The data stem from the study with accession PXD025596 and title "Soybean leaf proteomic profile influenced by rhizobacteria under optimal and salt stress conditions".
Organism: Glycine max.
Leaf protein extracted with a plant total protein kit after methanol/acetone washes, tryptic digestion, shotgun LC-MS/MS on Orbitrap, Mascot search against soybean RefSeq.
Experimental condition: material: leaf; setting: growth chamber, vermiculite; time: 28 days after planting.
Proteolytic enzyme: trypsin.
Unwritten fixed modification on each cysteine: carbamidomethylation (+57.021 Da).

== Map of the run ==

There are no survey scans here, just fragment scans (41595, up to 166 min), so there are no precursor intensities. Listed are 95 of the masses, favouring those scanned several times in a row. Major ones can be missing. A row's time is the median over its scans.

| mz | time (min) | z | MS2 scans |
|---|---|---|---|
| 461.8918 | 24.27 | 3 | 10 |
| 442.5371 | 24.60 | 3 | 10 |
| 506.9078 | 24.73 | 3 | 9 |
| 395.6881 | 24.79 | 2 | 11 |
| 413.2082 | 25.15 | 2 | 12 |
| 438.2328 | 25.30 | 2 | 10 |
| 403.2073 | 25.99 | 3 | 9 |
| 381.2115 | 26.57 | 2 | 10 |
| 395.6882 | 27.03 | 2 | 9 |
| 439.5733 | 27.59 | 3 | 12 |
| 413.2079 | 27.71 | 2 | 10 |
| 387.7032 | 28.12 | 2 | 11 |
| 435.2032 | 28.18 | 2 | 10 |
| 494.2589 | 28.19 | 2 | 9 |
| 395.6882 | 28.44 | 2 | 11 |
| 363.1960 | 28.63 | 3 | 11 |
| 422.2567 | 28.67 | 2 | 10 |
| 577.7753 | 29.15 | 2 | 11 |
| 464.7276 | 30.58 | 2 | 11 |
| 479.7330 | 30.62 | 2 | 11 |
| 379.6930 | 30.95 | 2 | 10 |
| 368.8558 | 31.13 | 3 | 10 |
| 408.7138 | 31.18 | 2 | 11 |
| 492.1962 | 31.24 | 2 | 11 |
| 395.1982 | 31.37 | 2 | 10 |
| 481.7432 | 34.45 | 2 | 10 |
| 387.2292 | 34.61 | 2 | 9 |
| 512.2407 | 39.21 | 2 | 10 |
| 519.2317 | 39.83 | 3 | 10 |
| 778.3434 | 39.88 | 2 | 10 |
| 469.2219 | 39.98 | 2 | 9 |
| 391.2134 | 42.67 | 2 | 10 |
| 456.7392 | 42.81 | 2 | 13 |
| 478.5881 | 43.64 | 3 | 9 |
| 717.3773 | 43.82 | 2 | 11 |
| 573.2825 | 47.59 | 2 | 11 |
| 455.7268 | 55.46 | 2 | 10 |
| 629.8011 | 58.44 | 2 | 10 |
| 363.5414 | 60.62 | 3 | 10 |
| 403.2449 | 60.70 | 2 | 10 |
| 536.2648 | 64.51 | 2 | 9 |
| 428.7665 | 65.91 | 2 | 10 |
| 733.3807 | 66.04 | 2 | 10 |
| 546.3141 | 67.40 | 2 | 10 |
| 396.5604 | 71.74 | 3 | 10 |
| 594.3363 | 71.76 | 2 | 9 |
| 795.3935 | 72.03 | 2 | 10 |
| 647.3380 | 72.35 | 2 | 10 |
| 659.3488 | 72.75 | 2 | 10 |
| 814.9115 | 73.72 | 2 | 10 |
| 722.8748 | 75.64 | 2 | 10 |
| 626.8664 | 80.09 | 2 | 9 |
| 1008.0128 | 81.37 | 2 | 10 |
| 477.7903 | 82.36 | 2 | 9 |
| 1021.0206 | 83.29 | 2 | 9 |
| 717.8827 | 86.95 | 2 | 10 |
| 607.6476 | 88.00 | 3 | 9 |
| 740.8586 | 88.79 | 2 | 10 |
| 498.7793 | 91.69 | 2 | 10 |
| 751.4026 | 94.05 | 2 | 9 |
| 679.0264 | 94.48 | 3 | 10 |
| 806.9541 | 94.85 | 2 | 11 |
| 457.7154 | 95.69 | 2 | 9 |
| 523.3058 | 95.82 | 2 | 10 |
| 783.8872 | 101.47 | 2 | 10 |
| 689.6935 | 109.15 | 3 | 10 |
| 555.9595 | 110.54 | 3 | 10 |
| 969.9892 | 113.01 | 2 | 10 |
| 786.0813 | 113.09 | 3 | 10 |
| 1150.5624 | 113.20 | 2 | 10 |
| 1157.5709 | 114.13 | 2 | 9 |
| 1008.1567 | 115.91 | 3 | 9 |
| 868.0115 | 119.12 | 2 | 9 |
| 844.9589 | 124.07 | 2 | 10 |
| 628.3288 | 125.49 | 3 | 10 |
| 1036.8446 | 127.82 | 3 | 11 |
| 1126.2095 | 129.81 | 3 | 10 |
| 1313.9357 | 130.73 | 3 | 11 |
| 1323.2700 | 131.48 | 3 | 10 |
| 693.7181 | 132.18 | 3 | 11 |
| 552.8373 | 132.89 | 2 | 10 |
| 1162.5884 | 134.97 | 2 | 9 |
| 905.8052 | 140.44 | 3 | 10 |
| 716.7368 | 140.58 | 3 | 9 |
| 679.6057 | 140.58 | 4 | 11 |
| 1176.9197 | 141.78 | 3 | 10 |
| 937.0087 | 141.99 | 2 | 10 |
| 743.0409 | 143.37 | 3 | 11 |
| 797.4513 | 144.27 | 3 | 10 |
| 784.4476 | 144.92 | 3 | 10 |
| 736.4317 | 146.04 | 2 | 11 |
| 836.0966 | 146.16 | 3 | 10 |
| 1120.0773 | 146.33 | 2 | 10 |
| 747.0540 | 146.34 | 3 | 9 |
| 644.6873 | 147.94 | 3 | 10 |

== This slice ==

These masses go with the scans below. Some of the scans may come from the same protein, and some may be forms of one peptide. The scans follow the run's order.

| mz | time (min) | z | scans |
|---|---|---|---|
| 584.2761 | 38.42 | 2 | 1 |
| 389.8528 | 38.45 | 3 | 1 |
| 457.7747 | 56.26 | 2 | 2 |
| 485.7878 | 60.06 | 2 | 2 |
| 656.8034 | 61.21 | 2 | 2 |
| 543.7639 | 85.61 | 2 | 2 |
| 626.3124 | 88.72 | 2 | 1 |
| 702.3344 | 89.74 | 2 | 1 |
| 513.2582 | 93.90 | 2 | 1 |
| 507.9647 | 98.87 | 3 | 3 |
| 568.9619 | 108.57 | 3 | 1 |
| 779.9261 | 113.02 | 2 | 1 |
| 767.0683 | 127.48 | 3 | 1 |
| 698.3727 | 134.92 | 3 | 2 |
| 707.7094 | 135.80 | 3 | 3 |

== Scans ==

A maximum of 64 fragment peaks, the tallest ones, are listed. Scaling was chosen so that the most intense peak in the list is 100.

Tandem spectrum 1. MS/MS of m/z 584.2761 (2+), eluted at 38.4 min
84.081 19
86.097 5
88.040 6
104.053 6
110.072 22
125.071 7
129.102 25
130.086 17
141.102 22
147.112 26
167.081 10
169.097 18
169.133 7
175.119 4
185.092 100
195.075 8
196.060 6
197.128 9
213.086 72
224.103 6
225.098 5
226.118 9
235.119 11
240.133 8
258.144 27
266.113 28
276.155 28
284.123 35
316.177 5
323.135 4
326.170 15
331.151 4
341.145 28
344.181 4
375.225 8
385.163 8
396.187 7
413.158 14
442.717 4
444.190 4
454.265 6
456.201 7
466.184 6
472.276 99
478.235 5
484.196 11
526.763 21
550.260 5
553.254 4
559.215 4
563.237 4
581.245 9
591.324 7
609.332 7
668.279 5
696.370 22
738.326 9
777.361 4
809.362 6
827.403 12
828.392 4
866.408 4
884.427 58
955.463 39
Putative peptide: DPAGMSHPVEK (prob. 0.99)
Source protein: sulfate adenylyltransferase (LOC547634, I1LDY8)
Identified fragments: {"147.112": "y1", "276.155": "y2", "375.225": "y3", "472.276": "y4", "609.332": "y5", "696.370": "y6", "827.403": "y7", "884.427": "y8", "442.717": "y8++", "955.463": "y9", "478.235": "y9++", "526.763": "y10++", "213.086": "b2", "284.123": "b3", "341.145": "b4", "559.215": "b6", "129.102": "y1-H2O", "130.086": "y1-NH3", "258.144": "y2-H2O", "454.265": "y4-H2O", "591.324": "y5-H2O", "195.075": "b2-H2O", "266.113": "b3-H2O", "323.135": "b4-H2O", "88.040": "a1", "185.092": "a2", "141.102": "internal PA-CO", "169.097": "internal PA", "169.133": "internal PV-CO", "197.128": "internal PV", "225.098": "internal SH", "226.118": "internal PAG", "235.119": "internal HP", "326.170": "internal PVE", "413.158": "internal GMSH", "444.190": "internal PAGMS", "581.245": "internal PAGMSH", "84.081": "K-NH3 immonium", "104.053": "M immonium", "110.072": "H immonium"}

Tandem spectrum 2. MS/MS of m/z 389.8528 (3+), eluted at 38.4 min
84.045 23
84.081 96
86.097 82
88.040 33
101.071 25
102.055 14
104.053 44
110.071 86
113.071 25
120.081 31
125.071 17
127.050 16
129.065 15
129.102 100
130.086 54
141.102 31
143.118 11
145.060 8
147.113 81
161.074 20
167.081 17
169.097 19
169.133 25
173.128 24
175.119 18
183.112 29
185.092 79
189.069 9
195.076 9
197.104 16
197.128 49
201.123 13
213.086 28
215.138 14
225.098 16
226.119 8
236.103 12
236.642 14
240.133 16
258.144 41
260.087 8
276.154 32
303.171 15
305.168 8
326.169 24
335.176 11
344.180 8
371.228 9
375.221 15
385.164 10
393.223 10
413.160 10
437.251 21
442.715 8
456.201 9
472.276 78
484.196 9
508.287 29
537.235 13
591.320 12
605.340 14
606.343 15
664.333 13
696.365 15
The same neutral mass as scan 1, at another charge and at about the same time. The peaks in common include scan 1's b2, y1, y2, y3, y4, y6 and y8++.
Putative peptide: DPAGMSHPVEK (prob. 0.99)
Source protein: sulfate adenylyltransferase (LOC547634, I1LDY8)
Identified fragments: {"147.113": "y1", "276.154": "y2", "375.221": "y3", "472.276": "y4", "236.642": "y4++", "305.168": "y5++", "696.365": "y6", "442.715": "y8++", "213.086": "b2", "129.102": "y1-H2O", "130.086": "y1-NH3", "258.144": "y2-H2O", "591.320": "y5-H2O", "195.076": "b2-H2O", "88.040": "a1", "185.092": "a2", "226.119": "internal PAG", "326.169": "internal PVE", "413.160": "internal GMSH", "84.045": "E-H2O immonium", "84.081": "K-NH3 immonium", "102.055": "E immonium", "104.053": "M immonium", "110.071": "H immonium"}

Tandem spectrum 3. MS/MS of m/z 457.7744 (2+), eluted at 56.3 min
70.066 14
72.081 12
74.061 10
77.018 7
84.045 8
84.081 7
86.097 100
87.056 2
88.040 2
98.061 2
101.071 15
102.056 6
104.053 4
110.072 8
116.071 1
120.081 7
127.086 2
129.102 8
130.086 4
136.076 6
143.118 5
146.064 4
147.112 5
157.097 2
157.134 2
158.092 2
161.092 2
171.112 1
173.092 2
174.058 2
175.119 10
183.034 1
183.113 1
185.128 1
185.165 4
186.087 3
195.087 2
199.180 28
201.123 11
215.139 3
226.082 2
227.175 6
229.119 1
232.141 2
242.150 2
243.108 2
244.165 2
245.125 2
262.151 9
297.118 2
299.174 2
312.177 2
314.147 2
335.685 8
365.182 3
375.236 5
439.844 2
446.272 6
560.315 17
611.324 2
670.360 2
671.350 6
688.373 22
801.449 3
Putative peptide: LLQNAISR (prob. 0.99)
Source protein: phosphoglucomutase (alpha-D-glucose-1,6-bisphosphate-dependent) (LOC100817706, A0A0R0ELF0)
Identified fragments: {"175.119": "y1", "262.151": "y2", "375.236": "y3", "446.272": "y4", "560.315": "y5", "688.373": "y6", "801.449": "y7", "227.175": "b2", "158.092": "y1-NH3", "245.125": "y2-NH3", "670.360": "y6-H2O", "671.350": "y6-NH3", "335.685": "y6-H2O++", "199.180": "a2", "157.134": "internal AI-CO", "183.113": "internal IS-H2O", "185.128": "internal AI", "186.087": "internal NA", "201.123": "internal IS", "242.150": "internal LQ", "243.108": "internal QN", "299.174": "internal NAI", "314.147": "internal QNA", "84.045": "Q-NH3 immonium", "86.097": "L/I immonium", "87.056": "N immonium", "101.071": "Q immonium"}

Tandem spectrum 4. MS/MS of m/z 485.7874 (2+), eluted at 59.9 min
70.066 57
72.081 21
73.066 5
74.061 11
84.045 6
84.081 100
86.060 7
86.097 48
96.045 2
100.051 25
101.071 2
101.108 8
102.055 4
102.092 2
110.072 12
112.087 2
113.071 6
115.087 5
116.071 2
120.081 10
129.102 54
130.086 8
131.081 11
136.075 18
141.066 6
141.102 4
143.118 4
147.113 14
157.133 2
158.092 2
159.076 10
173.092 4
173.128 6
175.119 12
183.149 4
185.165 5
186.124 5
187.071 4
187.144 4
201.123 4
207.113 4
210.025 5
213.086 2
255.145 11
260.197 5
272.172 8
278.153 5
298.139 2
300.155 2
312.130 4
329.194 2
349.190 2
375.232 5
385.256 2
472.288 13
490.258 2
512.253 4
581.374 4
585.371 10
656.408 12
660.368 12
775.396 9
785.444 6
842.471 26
Putative peptide: KGEALSLPR (prob. 0.99)
Source protein: sulfate adenylyltransferase (LOC547634, I1LDY8)
Identified fragments: {"175.119": "y1", "272.172": "y2", "385.256": "y3", "472.288": "y4", "585.371": "y5", "656.408": "y6", "785.444": "y7", "842.471": "y8", "186.124": "b2", "158.092": "y1-NH3", "255.145": "y2-NH3", "298.139": "b3-NH3", "101.108": "a1", "70.066": "P immonium", "84.045": "E-H2O immonium", "84.081": "K-NH3 immonium", "86.097": "L/I immonium", "102.055": "E immonium", "112.087": "R-NH3 immonium"}

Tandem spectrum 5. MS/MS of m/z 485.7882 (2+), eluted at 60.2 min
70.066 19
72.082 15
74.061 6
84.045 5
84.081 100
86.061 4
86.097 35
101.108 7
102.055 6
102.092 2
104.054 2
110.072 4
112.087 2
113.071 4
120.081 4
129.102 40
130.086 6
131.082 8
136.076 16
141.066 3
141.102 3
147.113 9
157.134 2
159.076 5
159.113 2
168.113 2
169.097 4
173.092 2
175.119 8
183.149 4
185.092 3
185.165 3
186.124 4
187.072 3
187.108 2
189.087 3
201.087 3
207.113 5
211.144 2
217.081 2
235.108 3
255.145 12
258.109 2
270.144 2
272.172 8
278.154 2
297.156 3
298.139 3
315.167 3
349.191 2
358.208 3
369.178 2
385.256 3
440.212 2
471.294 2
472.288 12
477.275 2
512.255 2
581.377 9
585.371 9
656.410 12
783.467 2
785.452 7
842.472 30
The same precursor as scan 4 and at about the same time. Shared peaks include that scan's y1, y2, y3, y4, y5, y6, y7 and y8.
Putative peptide: KGEALSLPR (prob. 0.99)
Source protein: sulfate adenylyltransferase (LOC547634, I1LDY8)
Identified fragments: {"175.119": "y1", "272.172": "y2", "385.256": "y3", "472.288": "y4", "585.371": "y5", "656.410": "y6", "785.452": "y7", "842.472": "y8", "186.124": "b2", "315.167": "b3", "255.145": "y2-NH3", "168.113": "b2-H2O", "169.097": "b2-NH3", "297.156": "b3-H2O", "298.139": "b3-NH3", "369.178": "b4-NH3", "185.092": "b4-NH3++", "101.108": "a1", "477.275": "prec-NH3++", "258.109": "internal GEA", "70.066": "P immonium", "84.045": "E-H2O immonium", "84.081": "K-NH3 immonium", "86.097": "L/I immonium", "102.055": "E immonium", "112.087": "R-NH3 immonium"}

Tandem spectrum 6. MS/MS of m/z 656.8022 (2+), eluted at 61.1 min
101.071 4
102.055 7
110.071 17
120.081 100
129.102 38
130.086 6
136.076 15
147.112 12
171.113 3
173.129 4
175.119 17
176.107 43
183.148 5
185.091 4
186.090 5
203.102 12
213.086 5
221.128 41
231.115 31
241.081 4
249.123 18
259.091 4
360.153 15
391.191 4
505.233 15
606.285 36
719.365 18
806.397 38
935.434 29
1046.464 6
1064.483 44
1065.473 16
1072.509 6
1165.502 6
Putative peptide: FTEESLTNSER (prob. 0.99)
Source protein: phosphoglucomutase (alpha-D-glucose-1,6-bisphosphate-dependent) (LOC100817706, A0A0R0ELF0)
Identified fragments: {"175.119": "y1", "391.191": "y3", "505.233": "y4", "606.285": "y5", "719.365": "y6", "806.397": "y7", "935.434": "y8", "1064.483": "y9", "249.123": "b2", "1046.464": "y9-H2O", "231.115": "b2-H2O", "360.153": "b3-H2O", "221.128": "a2", "241.081": "internal EE-H2O", "259.091": "internal EE", "102.055": "E immonium", "120.081": "F immonium"}

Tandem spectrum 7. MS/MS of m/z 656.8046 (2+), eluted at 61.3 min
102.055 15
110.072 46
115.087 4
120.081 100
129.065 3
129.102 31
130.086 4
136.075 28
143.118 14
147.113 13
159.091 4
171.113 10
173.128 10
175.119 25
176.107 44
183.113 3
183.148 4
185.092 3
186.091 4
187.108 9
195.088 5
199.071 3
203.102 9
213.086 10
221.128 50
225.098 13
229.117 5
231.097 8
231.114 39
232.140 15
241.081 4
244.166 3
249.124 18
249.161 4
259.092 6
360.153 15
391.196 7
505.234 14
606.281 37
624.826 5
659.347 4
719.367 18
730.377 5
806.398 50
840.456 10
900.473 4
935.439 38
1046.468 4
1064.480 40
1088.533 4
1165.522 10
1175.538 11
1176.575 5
Same precursor as scan 6 and at about the same time. The peaks in common include scan 6's y1, y3, y4, y5, y6, y7, y8 and y9.
Putative peptide: FTEESLTNSER (prob. 0.99)
Source protein: phosphoglucomutase (alpha-D-glucose-1,6-bisphosphate-dependent) (LOC100817706, A0A0R0ELF0)
Identified fragments: {"175.119": "y1", "391.196": "y3", "505.234": "y4", "606.281": "y5", "719.367": "y6", "806.398": "y7", "935.439": "y8", "1064.480": "y9", "1165.522": "y10", "249.124": "b2", "1046.468": "y9-H2O", "231.114": "b2-H2O", "360.153": "b3-H2O", "221.128": "a2", "203.102": "internal TE-CO", "213.086": "internal TE-H2O", "231.097": "internal TE", "241.081": "internal EE-H2O", "259.092": "internal EE", "102.055": "E immonium", "120.081": "F immonium"}

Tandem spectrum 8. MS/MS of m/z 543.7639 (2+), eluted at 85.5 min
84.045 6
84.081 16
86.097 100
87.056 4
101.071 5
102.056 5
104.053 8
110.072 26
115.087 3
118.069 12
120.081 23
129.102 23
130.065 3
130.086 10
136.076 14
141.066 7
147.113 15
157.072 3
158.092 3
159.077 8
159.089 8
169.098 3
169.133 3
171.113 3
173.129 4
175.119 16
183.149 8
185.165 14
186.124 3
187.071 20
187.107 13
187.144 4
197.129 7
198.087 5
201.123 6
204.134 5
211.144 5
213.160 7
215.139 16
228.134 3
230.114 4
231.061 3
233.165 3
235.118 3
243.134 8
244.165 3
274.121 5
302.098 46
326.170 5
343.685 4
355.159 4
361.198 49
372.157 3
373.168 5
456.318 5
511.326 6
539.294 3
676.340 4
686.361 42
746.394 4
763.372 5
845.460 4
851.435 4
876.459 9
Putative peptide: ADDVPLDWR (prob. 0.99)
Source protein: sulfate adenylyltransferase (LOC547634, I1LDY8)
Identified fragments: {"175.119": "y1", "361.198": "y2", "686.361": "y5", "343.685": "y5++", "187.071": "b2", "302.098": "b3", "158.092": "y1-NH3", "159.077": "a2", "169.133": "internal VP-CO", "183.149": "internal PL-CO", "197.129": "internal VP", "211.144": "internal PL", "231.061": "internal DD", "326.170": "internal PLD", "86.097": "L/I immonium", "159.089": "W immonium"}

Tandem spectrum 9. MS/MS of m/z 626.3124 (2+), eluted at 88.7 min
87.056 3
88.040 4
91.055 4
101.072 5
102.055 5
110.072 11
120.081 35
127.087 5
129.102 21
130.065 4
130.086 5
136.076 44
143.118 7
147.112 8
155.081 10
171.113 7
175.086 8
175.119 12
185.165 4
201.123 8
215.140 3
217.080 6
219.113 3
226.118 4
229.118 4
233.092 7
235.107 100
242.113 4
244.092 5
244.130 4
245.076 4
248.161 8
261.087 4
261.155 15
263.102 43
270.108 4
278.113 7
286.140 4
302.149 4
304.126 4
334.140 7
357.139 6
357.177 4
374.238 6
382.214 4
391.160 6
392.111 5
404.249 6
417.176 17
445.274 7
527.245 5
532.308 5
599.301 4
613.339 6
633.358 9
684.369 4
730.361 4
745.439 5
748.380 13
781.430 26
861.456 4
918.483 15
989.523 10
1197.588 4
Putative peptide: DFAGLDTSALNK (prob. 0.99)
Source protein: phosphoglucomutase (alpha-D-glucose-1,6-bisphosphate-dependent) (LOC100817706, A0A0R0ELF0)
Identified fragments: {"147.112": "y1", "261.155": "y2", "374.238": "y3", "445.274": "y4", "532.308": "y5", "633.358": "y6", "748.380": "y7", "918.483": "y9", "989.523": "y10", "263.102": "b2", "334.140": "b3", "391.160": "b4", "129.102": "y1-H2O", "130.086": "y1-NH3", "244.130": "y2-NH3", "88.040": "a1", "235.107": "a2", "143.118": "internal GL-CO", "171.113": "internal GL", "201.123": "internal LD-CO", "217.080": "internal DT", "219.113": "internal FA", "229.118": "internal LD", "286.140": "internal GLD", "357.177": "internal AGLD", "87.056": "N immonium", "120.081": "F immonium"}

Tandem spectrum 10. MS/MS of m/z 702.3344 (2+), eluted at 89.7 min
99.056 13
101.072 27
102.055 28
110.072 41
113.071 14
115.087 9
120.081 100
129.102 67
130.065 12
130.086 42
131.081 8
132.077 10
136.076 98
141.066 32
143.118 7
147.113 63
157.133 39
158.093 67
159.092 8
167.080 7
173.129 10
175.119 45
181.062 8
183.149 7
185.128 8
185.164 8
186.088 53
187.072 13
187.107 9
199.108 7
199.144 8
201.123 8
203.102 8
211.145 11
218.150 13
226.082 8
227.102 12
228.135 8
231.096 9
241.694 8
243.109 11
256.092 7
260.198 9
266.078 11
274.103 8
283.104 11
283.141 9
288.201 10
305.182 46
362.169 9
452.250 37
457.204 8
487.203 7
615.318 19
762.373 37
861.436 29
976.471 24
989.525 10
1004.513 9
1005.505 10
Putative peptide: NANQDVFYFSAK (prob. 0.99)
Source protein: Beta-adaptin-like protein (LOC100807007, I1LG61)
Identified fragments: {"147.113": "y1", "218.150": "y2", "305.182": "y3", "452.250": "y4", "615.318": "y5", "762.373": "y6", "861.436": "y7", "976.471": "y8", "186.088": "b2", "129.102": "y1-H2O", "130.086": "y1-NH3", "201.123": "y2-NH3", "283.104": "b3-NH3", "158.093": "a2", "243.109": "internal NQ", "362.169": "internal DVF", "457.204": "internal NQDV", "101.072": "Q immonium", "120.081": "F immonium", "136.076": "Y immonium"}

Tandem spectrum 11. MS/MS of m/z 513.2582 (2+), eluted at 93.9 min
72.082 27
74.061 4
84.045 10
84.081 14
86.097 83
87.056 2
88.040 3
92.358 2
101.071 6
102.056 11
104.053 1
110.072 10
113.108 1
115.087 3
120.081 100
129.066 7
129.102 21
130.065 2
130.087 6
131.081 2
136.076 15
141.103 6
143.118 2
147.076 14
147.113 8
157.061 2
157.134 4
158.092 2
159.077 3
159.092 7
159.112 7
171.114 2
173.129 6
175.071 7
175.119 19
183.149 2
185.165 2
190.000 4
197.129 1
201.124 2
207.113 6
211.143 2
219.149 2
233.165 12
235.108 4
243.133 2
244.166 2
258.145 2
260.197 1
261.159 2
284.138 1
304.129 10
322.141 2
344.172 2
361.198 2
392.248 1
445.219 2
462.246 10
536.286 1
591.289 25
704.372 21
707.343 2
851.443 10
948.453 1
Putative peptide: SSFLETWR (prob. 0.99)
Source protein: Beta-adaptin-like protein (LOC100807007, I1LG61)
Identified fragments: {"175.119": "y1", "361.198": "y2", "462.246": "y3", "591.289": "y4", "704.372": "y5", "851.443": "y6", "175.071": "b2", "322.141": "b3", "158.092": "y1-NH3", "344.172": "y2-NH3", "445.219": "y3-NH3", "157.061": "b2-H2O", "304.129": "b3-H2O", "147.076": "a2", "207.113": "internal SF-CO", "233.165": "internal FL-CO", "235.108": "internal SF", "243.133": "internal LE", "261.159": "internal FL", "74.061": "T immonium", "84.045": "E-H2O immonium", "86.097": "L/I immonium", "102.056": "E immonium", "120.081": "F immonium", "159.092": "W immonium"}

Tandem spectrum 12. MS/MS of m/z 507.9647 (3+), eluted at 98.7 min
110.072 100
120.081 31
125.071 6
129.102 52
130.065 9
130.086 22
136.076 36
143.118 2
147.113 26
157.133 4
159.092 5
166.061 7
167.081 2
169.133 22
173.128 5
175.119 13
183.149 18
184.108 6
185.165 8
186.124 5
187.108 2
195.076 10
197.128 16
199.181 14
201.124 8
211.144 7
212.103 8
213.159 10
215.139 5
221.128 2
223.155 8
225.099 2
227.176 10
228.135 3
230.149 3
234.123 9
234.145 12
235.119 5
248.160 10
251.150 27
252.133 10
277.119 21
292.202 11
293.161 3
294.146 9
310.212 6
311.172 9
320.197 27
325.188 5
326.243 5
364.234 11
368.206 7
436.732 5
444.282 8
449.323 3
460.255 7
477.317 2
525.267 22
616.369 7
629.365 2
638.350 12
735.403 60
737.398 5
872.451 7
Putative peptide: NPVLLLHPLGGYTK (prob. 0.99)
Source protein: sulfate adenylyltransferase (LOC547634, I1LDY8)
Identified fragments: {"147.113": "y1", "248.160": "y2", "525.267": "y5", "638.350": "y6", "735.403": "y7", "368.206": "y7++", "436.732": "y8++", "212.103": "b2", "311.172": "b3", "129.102": "y1-H2O", "130.086": "y1-NH3", "230.149": "y2-H2O", "195.076": "b2-NH3", "293.161": "b3-H2O", "294.146": "b3-NH3", "184.108": "a2", "169.133": "internal PV-CO", "183.149": "internal PL-CO", "185.165": "internal VL-CO", "197.128": "internal PV", "199.181": "internal LL-CO", "211.144": "internal PL", "213.159": "internal VL", "223.155": "internal LH-CO", "227.176": "internal LL", "228.135": "internal LGG", "235.119": "internal HP", "251.150": "internal LH", "310.212": "internal PVL", "325.188": "internal PLGG", "326.243": "internal VLL", "364.234": "internal LLH", "477.317": "internal LLLH", "110.072": "H immonium", "136.076": "Y immonium"}

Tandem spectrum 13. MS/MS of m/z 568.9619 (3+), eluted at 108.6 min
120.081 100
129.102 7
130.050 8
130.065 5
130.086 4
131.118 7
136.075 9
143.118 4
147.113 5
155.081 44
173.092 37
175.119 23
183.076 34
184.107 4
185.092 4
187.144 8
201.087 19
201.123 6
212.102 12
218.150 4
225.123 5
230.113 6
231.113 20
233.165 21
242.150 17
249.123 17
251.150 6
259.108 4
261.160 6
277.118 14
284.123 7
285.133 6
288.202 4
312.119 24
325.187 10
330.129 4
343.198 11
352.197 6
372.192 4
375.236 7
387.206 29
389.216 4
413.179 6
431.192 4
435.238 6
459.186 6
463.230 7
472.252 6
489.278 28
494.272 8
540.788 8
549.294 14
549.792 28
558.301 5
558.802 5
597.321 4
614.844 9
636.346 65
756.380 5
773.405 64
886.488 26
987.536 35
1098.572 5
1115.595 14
Putative peptide: EAEFLQTLHFNSLR (prob. 0.99)
Source protein: sulfate adenylyltransferase (LOC547634, I1LDY8)
Identified fragments: {"175.119": "y1", "288.202": "y2", "375.236": "y3", "489.278": "y4", "636.346": "y5", "773.405": "y6", "387.206": "y6++", "886.488": "y7", "987.536": "y8", "494.272": "y8++", "1115.595": "y9", "558.301": "y9++", "614.844": "y10++", "201.087": "b2", "330.129": "b3", "472.252": "y4-NH3", "756.380": "y6-NH3", "435.238": "y7-NH3++", "1098.572": "y9-NH3", "549.294": "y9-H2O++", "549.792": "y9-NH3++", "183.076": "b2-H2O", "312.119": "b3-H2O", "459.186": "b4-H2O", "173.092": "a2", "201.123": "internal SL", "212.102": "internal QT-H2O", "230.113": "internal QT", "233.165": "internal FL-CO", "242.150": "internal LQ", "249.123": "internal EF-CO", "251.150": "internal LH", "259.108": "internal EF-H2O", "261.160": "internal FL", "277.118": "internal EF", "285.133": "internal HF", "325.187": "internal LQT-H2O", "343.198": "internal LQT", "352.197": "internal TLH", "389.216": "internal FLQ", "120.081": "F immonium", "558.802": "y9++ isotope"}

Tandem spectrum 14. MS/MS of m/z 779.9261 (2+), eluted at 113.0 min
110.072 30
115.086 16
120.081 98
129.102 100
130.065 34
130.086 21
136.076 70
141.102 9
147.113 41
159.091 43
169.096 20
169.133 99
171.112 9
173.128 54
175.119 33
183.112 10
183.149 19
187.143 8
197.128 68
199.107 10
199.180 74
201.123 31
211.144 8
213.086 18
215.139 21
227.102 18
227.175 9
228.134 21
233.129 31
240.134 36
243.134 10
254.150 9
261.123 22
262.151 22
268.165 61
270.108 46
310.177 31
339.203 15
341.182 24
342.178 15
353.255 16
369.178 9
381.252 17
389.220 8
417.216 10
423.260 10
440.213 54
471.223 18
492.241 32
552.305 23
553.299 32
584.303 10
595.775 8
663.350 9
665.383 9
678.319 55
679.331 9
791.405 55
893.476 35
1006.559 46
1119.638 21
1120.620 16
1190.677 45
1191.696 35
Putative peptide: GDPVAILNNIEIYK (prob. 0.99)
Source protein: sulfate adenylyltransferase (LOC547634, I1LDY8)
Identified fragments: {"147.113": "y1", "310.177": "y2", "423.260": "y3", "552.305": "y4", "665.383": "y5", "893.476": "y7", "1006.559": "y8", "1119.638": "y9", "1190.677": "y10", "270.108": "b3", "369.178": "b4", "440.213": "b5", "553.299": "b6", "129.102": "y1-H2O", "130.086": "y1-NH3", "341.182": "a4", "268.165": "internal PVA", "342.178": "internal LNN", "381.252": "internal PVAI", "471.223": "internal NNIE", "136.076": "Y immonium"}

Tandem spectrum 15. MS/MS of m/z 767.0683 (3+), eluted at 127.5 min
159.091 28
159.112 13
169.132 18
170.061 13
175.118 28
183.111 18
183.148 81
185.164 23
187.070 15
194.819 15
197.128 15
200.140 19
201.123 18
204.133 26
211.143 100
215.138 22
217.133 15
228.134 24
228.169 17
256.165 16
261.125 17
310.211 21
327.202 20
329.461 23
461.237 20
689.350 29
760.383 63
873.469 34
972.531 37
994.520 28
Putative peptide: LDDGSVVNMSVPIVLAIDDAQK (prob. 0.60)
Source protein: sulfate adenylyltransferase (LOC547634, I1LDY8), if the peptide is right
Identified fragments: {"461.237": "y4", "689.350": "y6", "760.383": "y7", "873.469": "y8", "972.531": "y9", "201.123": "a2", "310.211": "internal VPI"}

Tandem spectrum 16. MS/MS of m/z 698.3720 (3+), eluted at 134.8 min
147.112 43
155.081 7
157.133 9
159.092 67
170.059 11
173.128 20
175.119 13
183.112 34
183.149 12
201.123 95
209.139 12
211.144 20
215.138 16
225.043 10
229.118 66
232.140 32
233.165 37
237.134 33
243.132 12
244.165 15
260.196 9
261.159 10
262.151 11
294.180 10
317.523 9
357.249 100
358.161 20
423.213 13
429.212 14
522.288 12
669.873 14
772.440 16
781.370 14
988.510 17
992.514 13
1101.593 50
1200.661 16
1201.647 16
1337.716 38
Putative peptide: IDLEWVHVLSEGWATPLK (prob. 0.99)
Source protein: sulfate adenylyltransferase (LOC547634, I1LDY8)
Identified fragments: {"147.112": "y1", "260.196": "y2", "357.249": "y3", "772.440": "y7", "988.510": "y9", "1101.593": "y10", "1200.661": "y11", "1337.716": "y12", "229.118": "b2", "992.514": "b8", "201.123": "a2", "183.149": "internal PL-CO", "209.139": "internal VH-CO", "211.144": "internal PL", "215.138": "internal LE-CO", "237.134": "internal VH", "243.132": "internal LE", "358.161": "internal DLE", "423.213": "internal WVH", "429.212": "internal LEW", "159.092": "W immonium"}

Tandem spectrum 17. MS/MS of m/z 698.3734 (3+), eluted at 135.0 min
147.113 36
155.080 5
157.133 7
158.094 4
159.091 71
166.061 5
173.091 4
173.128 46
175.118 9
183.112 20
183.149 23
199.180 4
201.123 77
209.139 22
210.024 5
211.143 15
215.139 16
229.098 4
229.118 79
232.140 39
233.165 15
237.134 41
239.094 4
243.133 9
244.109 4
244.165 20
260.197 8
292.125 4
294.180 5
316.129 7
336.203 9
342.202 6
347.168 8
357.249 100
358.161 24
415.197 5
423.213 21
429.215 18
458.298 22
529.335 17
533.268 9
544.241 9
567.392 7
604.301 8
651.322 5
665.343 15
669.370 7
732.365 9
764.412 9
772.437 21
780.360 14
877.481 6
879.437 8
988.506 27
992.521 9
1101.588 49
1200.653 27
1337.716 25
The same precursor as scan 16 and at about the same time. Shared peaks include that scan's y1, y2, y3, y7, y9, y10, y11 and y12.
Putative peptide: IDLEWVHVLSEGWATPLK (prob. 0.99)
Source protein: sulfate adenylyltransferase (LOC547634, I1LDY8)
Identified fragments: {"147.113": "y1", "260.197": "y2", "357.249": "y3", "458.298": "y4", "529.335": "y5", "772.437": "y7", "988.506": "y9", "1101.588": "y10", "1200.653": "y11", "1337.716": "y12", "669.370": "y12++", "229.118": "b2", "342.202": "b3", "992.521": "b8", "201.123": "a2", "155.080": "internal AT-H2O", "173.091": "internal AT", "183.149": "internal PL-CO", "209.139": "internal VH-CO", "211.143": "internal PL", "215.139": "internal LE-CO", "237.134": "internal VH", "243.133": "internal LE", "244.109": "internal GW", "316.129": "internal EW", "336.203": "internal VHV", "358.161": "internal DLE", "415.197": "internal EWV", "423.213": "internal WVH", "429.215": "internal LEW", "544.241": "internal DLEW", "159.091": "W immonium"}

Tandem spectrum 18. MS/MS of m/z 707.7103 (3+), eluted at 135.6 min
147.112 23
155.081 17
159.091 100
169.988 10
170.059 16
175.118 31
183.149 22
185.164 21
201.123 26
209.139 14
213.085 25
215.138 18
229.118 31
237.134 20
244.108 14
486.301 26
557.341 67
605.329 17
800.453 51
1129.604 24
Putative peptide: IDLEWVHVLSEGWATPLR (prob. 0.90)
Source protein: a variant or close relative of sulfate adenylyltransferase (LOC547634, I1LDY8)
Identified fragments: {"175.118": "y1", "486.301": "y4", "557.341": "y5", "800.453": "y7", "1129.604": "y10", "229.118": "b2", "201.123": "a2", "209.139": "internal VH-CO", "237.134": "internal VH", "244.108": "internal GW", "159.091": "W immonium"}

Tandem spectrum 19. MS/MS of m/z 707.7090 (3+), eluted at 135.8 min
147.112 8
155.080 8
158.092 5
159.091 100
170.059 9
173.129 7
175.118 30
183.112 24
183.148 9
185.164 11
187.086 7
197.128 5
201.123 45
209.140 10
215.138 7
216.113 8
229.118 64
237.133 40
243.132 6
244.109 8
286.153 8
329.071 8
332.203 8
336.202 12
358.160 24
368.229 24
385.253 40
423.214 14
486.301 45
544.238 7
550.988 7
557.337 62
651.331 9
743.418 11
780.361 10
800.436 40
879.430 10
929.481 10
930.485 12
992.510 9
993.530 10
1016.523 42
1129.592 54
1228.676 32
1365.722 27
The same precursor as scan 18 and at about the same time. The peaks in common include that scan's b2, y1, y4, y5, y7 and y10.
Putative peptide: IDLEWVHVLSEGWATPLR (prob. 0.99)
Source protein: a variant or close relative of sulfate adenylyltransferase (LOC547634, I1LDY8)
Identified fragments: {"175.118": "y1", "385.253": "y3", "486.301": "y4", "557.337": "y5", "743.418": "y6", "800.436": "y7", "929.481": "y8", "1016.523": "y9", "1129.592": "y10", "1228.676": "y11", "1365.722": "y12", "229.118": "b2", "992.510": "b8", "158.092": "y1-NH3", "368.229": "y3-NH3", "201.123": "a2", "209.140": "internal VH-CO", "215.138": "internal LE-CO", "216.113": "internal GW-CO", "237.133": "internal VH", "243.132": "internal LE", "244.109": "internal GW", "286.153": "internal WV", "336.202": "internal VHV", "358.160": "internal DLE", "423.214": "internal WVH", "544.238": "internal DLEW", "159.091": "W immonium", "930.485": "y8 isotope"}

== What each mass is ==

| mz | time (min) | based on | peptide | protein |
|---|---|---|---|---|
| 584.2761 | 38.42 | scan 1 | DPAGMSHPVEK | sulfate adenylyltransferase (I1LDY8) |
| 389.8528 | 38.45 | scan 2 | DPAGMSHPVEK | sulfate adenylyltransferase (I1LDY8) |
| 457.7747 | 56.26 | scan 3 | LLQNAISR | phosphoglucomutase (alpha-D-glucose-1,6-bisphosphate-dependent) (A0A0R0ELF0) |
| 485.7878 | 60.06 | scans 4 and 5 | KGEALSLPR | sulfate adenylyltransferase (I1LDY8) |
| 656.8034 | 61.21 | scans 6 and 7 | FTEESLTNSER | phosphoglucomutase (alpha-D-glucose-1,6-bisphosphate-dependent) (A0A0R0ELF0) |
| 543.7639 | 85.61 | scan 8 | ADDVPLDWR | sulfate adenylyltransferase (I1LDY8) |
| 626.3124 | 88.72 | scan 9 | DFAGLDTSALNK | phosphoglucomutase (alpha-D-glucose-1,6-bisphosphate-dependent) (A0A0R0ELF0) |
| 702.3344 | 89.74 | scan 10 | NANQDVFYFSAK | Beta-adaptin-like protein (I1LG61) |
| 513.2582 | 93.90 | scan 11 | SSFLETWR | Beta-adaptin-like protein (I1LG61) |
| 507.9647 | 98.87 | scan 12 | NPVLLLHPLGGYTK | sulfate adenylyltransferase (I1LDY8) |
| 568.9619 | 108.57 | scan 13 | EAEFLQTLHFNSLR | sulfate adenylyltransferase (I1LDY8) |
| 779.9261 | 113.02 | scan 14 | GDPVAILNNIEIYK | sulfate adenylyltransferase (I1LDY8) |
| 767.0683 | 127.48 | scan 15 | LDDGSVVNMSVPIVLAIDDAQK (uncertain) | sulfate adenylyltransferase (I1LDY8), if the peptide is right |
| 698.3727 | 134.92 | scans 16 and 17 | IDLEWVHVLSEGWATPLK | sulfate adenylyltransferase (I1LDY8) |
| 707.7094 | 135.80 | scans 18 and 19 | IDLEWVHVLSEGWATPLR | a variant or close relative of sulfate adenylyltransferase (I1LDY8) |

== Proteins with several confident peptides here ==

- Scans 1, 2, 4, 5, 8, 12, 13, 14, 16, 17, 18 and 19: 8 peptides of sulfate adenylyltransferase (LOC547634, I1LDY8) or of its close relatives. Scan 15 may belong here too.
- Scans 3, 6, 7 and 9: 3 peptides of phosphoglucomutase (alpha-D-glucose-1,6-bisphosphate-dependent) (LOC100817706, A0A0R0ELF0). These scans cover residues 148-155, 236-246 and 595-606 of its 611 residues.
- Scans 10 and 11: 2 peptides of Beta-adaptin-like protein (LOC100807007, I1LG61). These scans cover residues 795-802 and 842-853 of its 898 residues.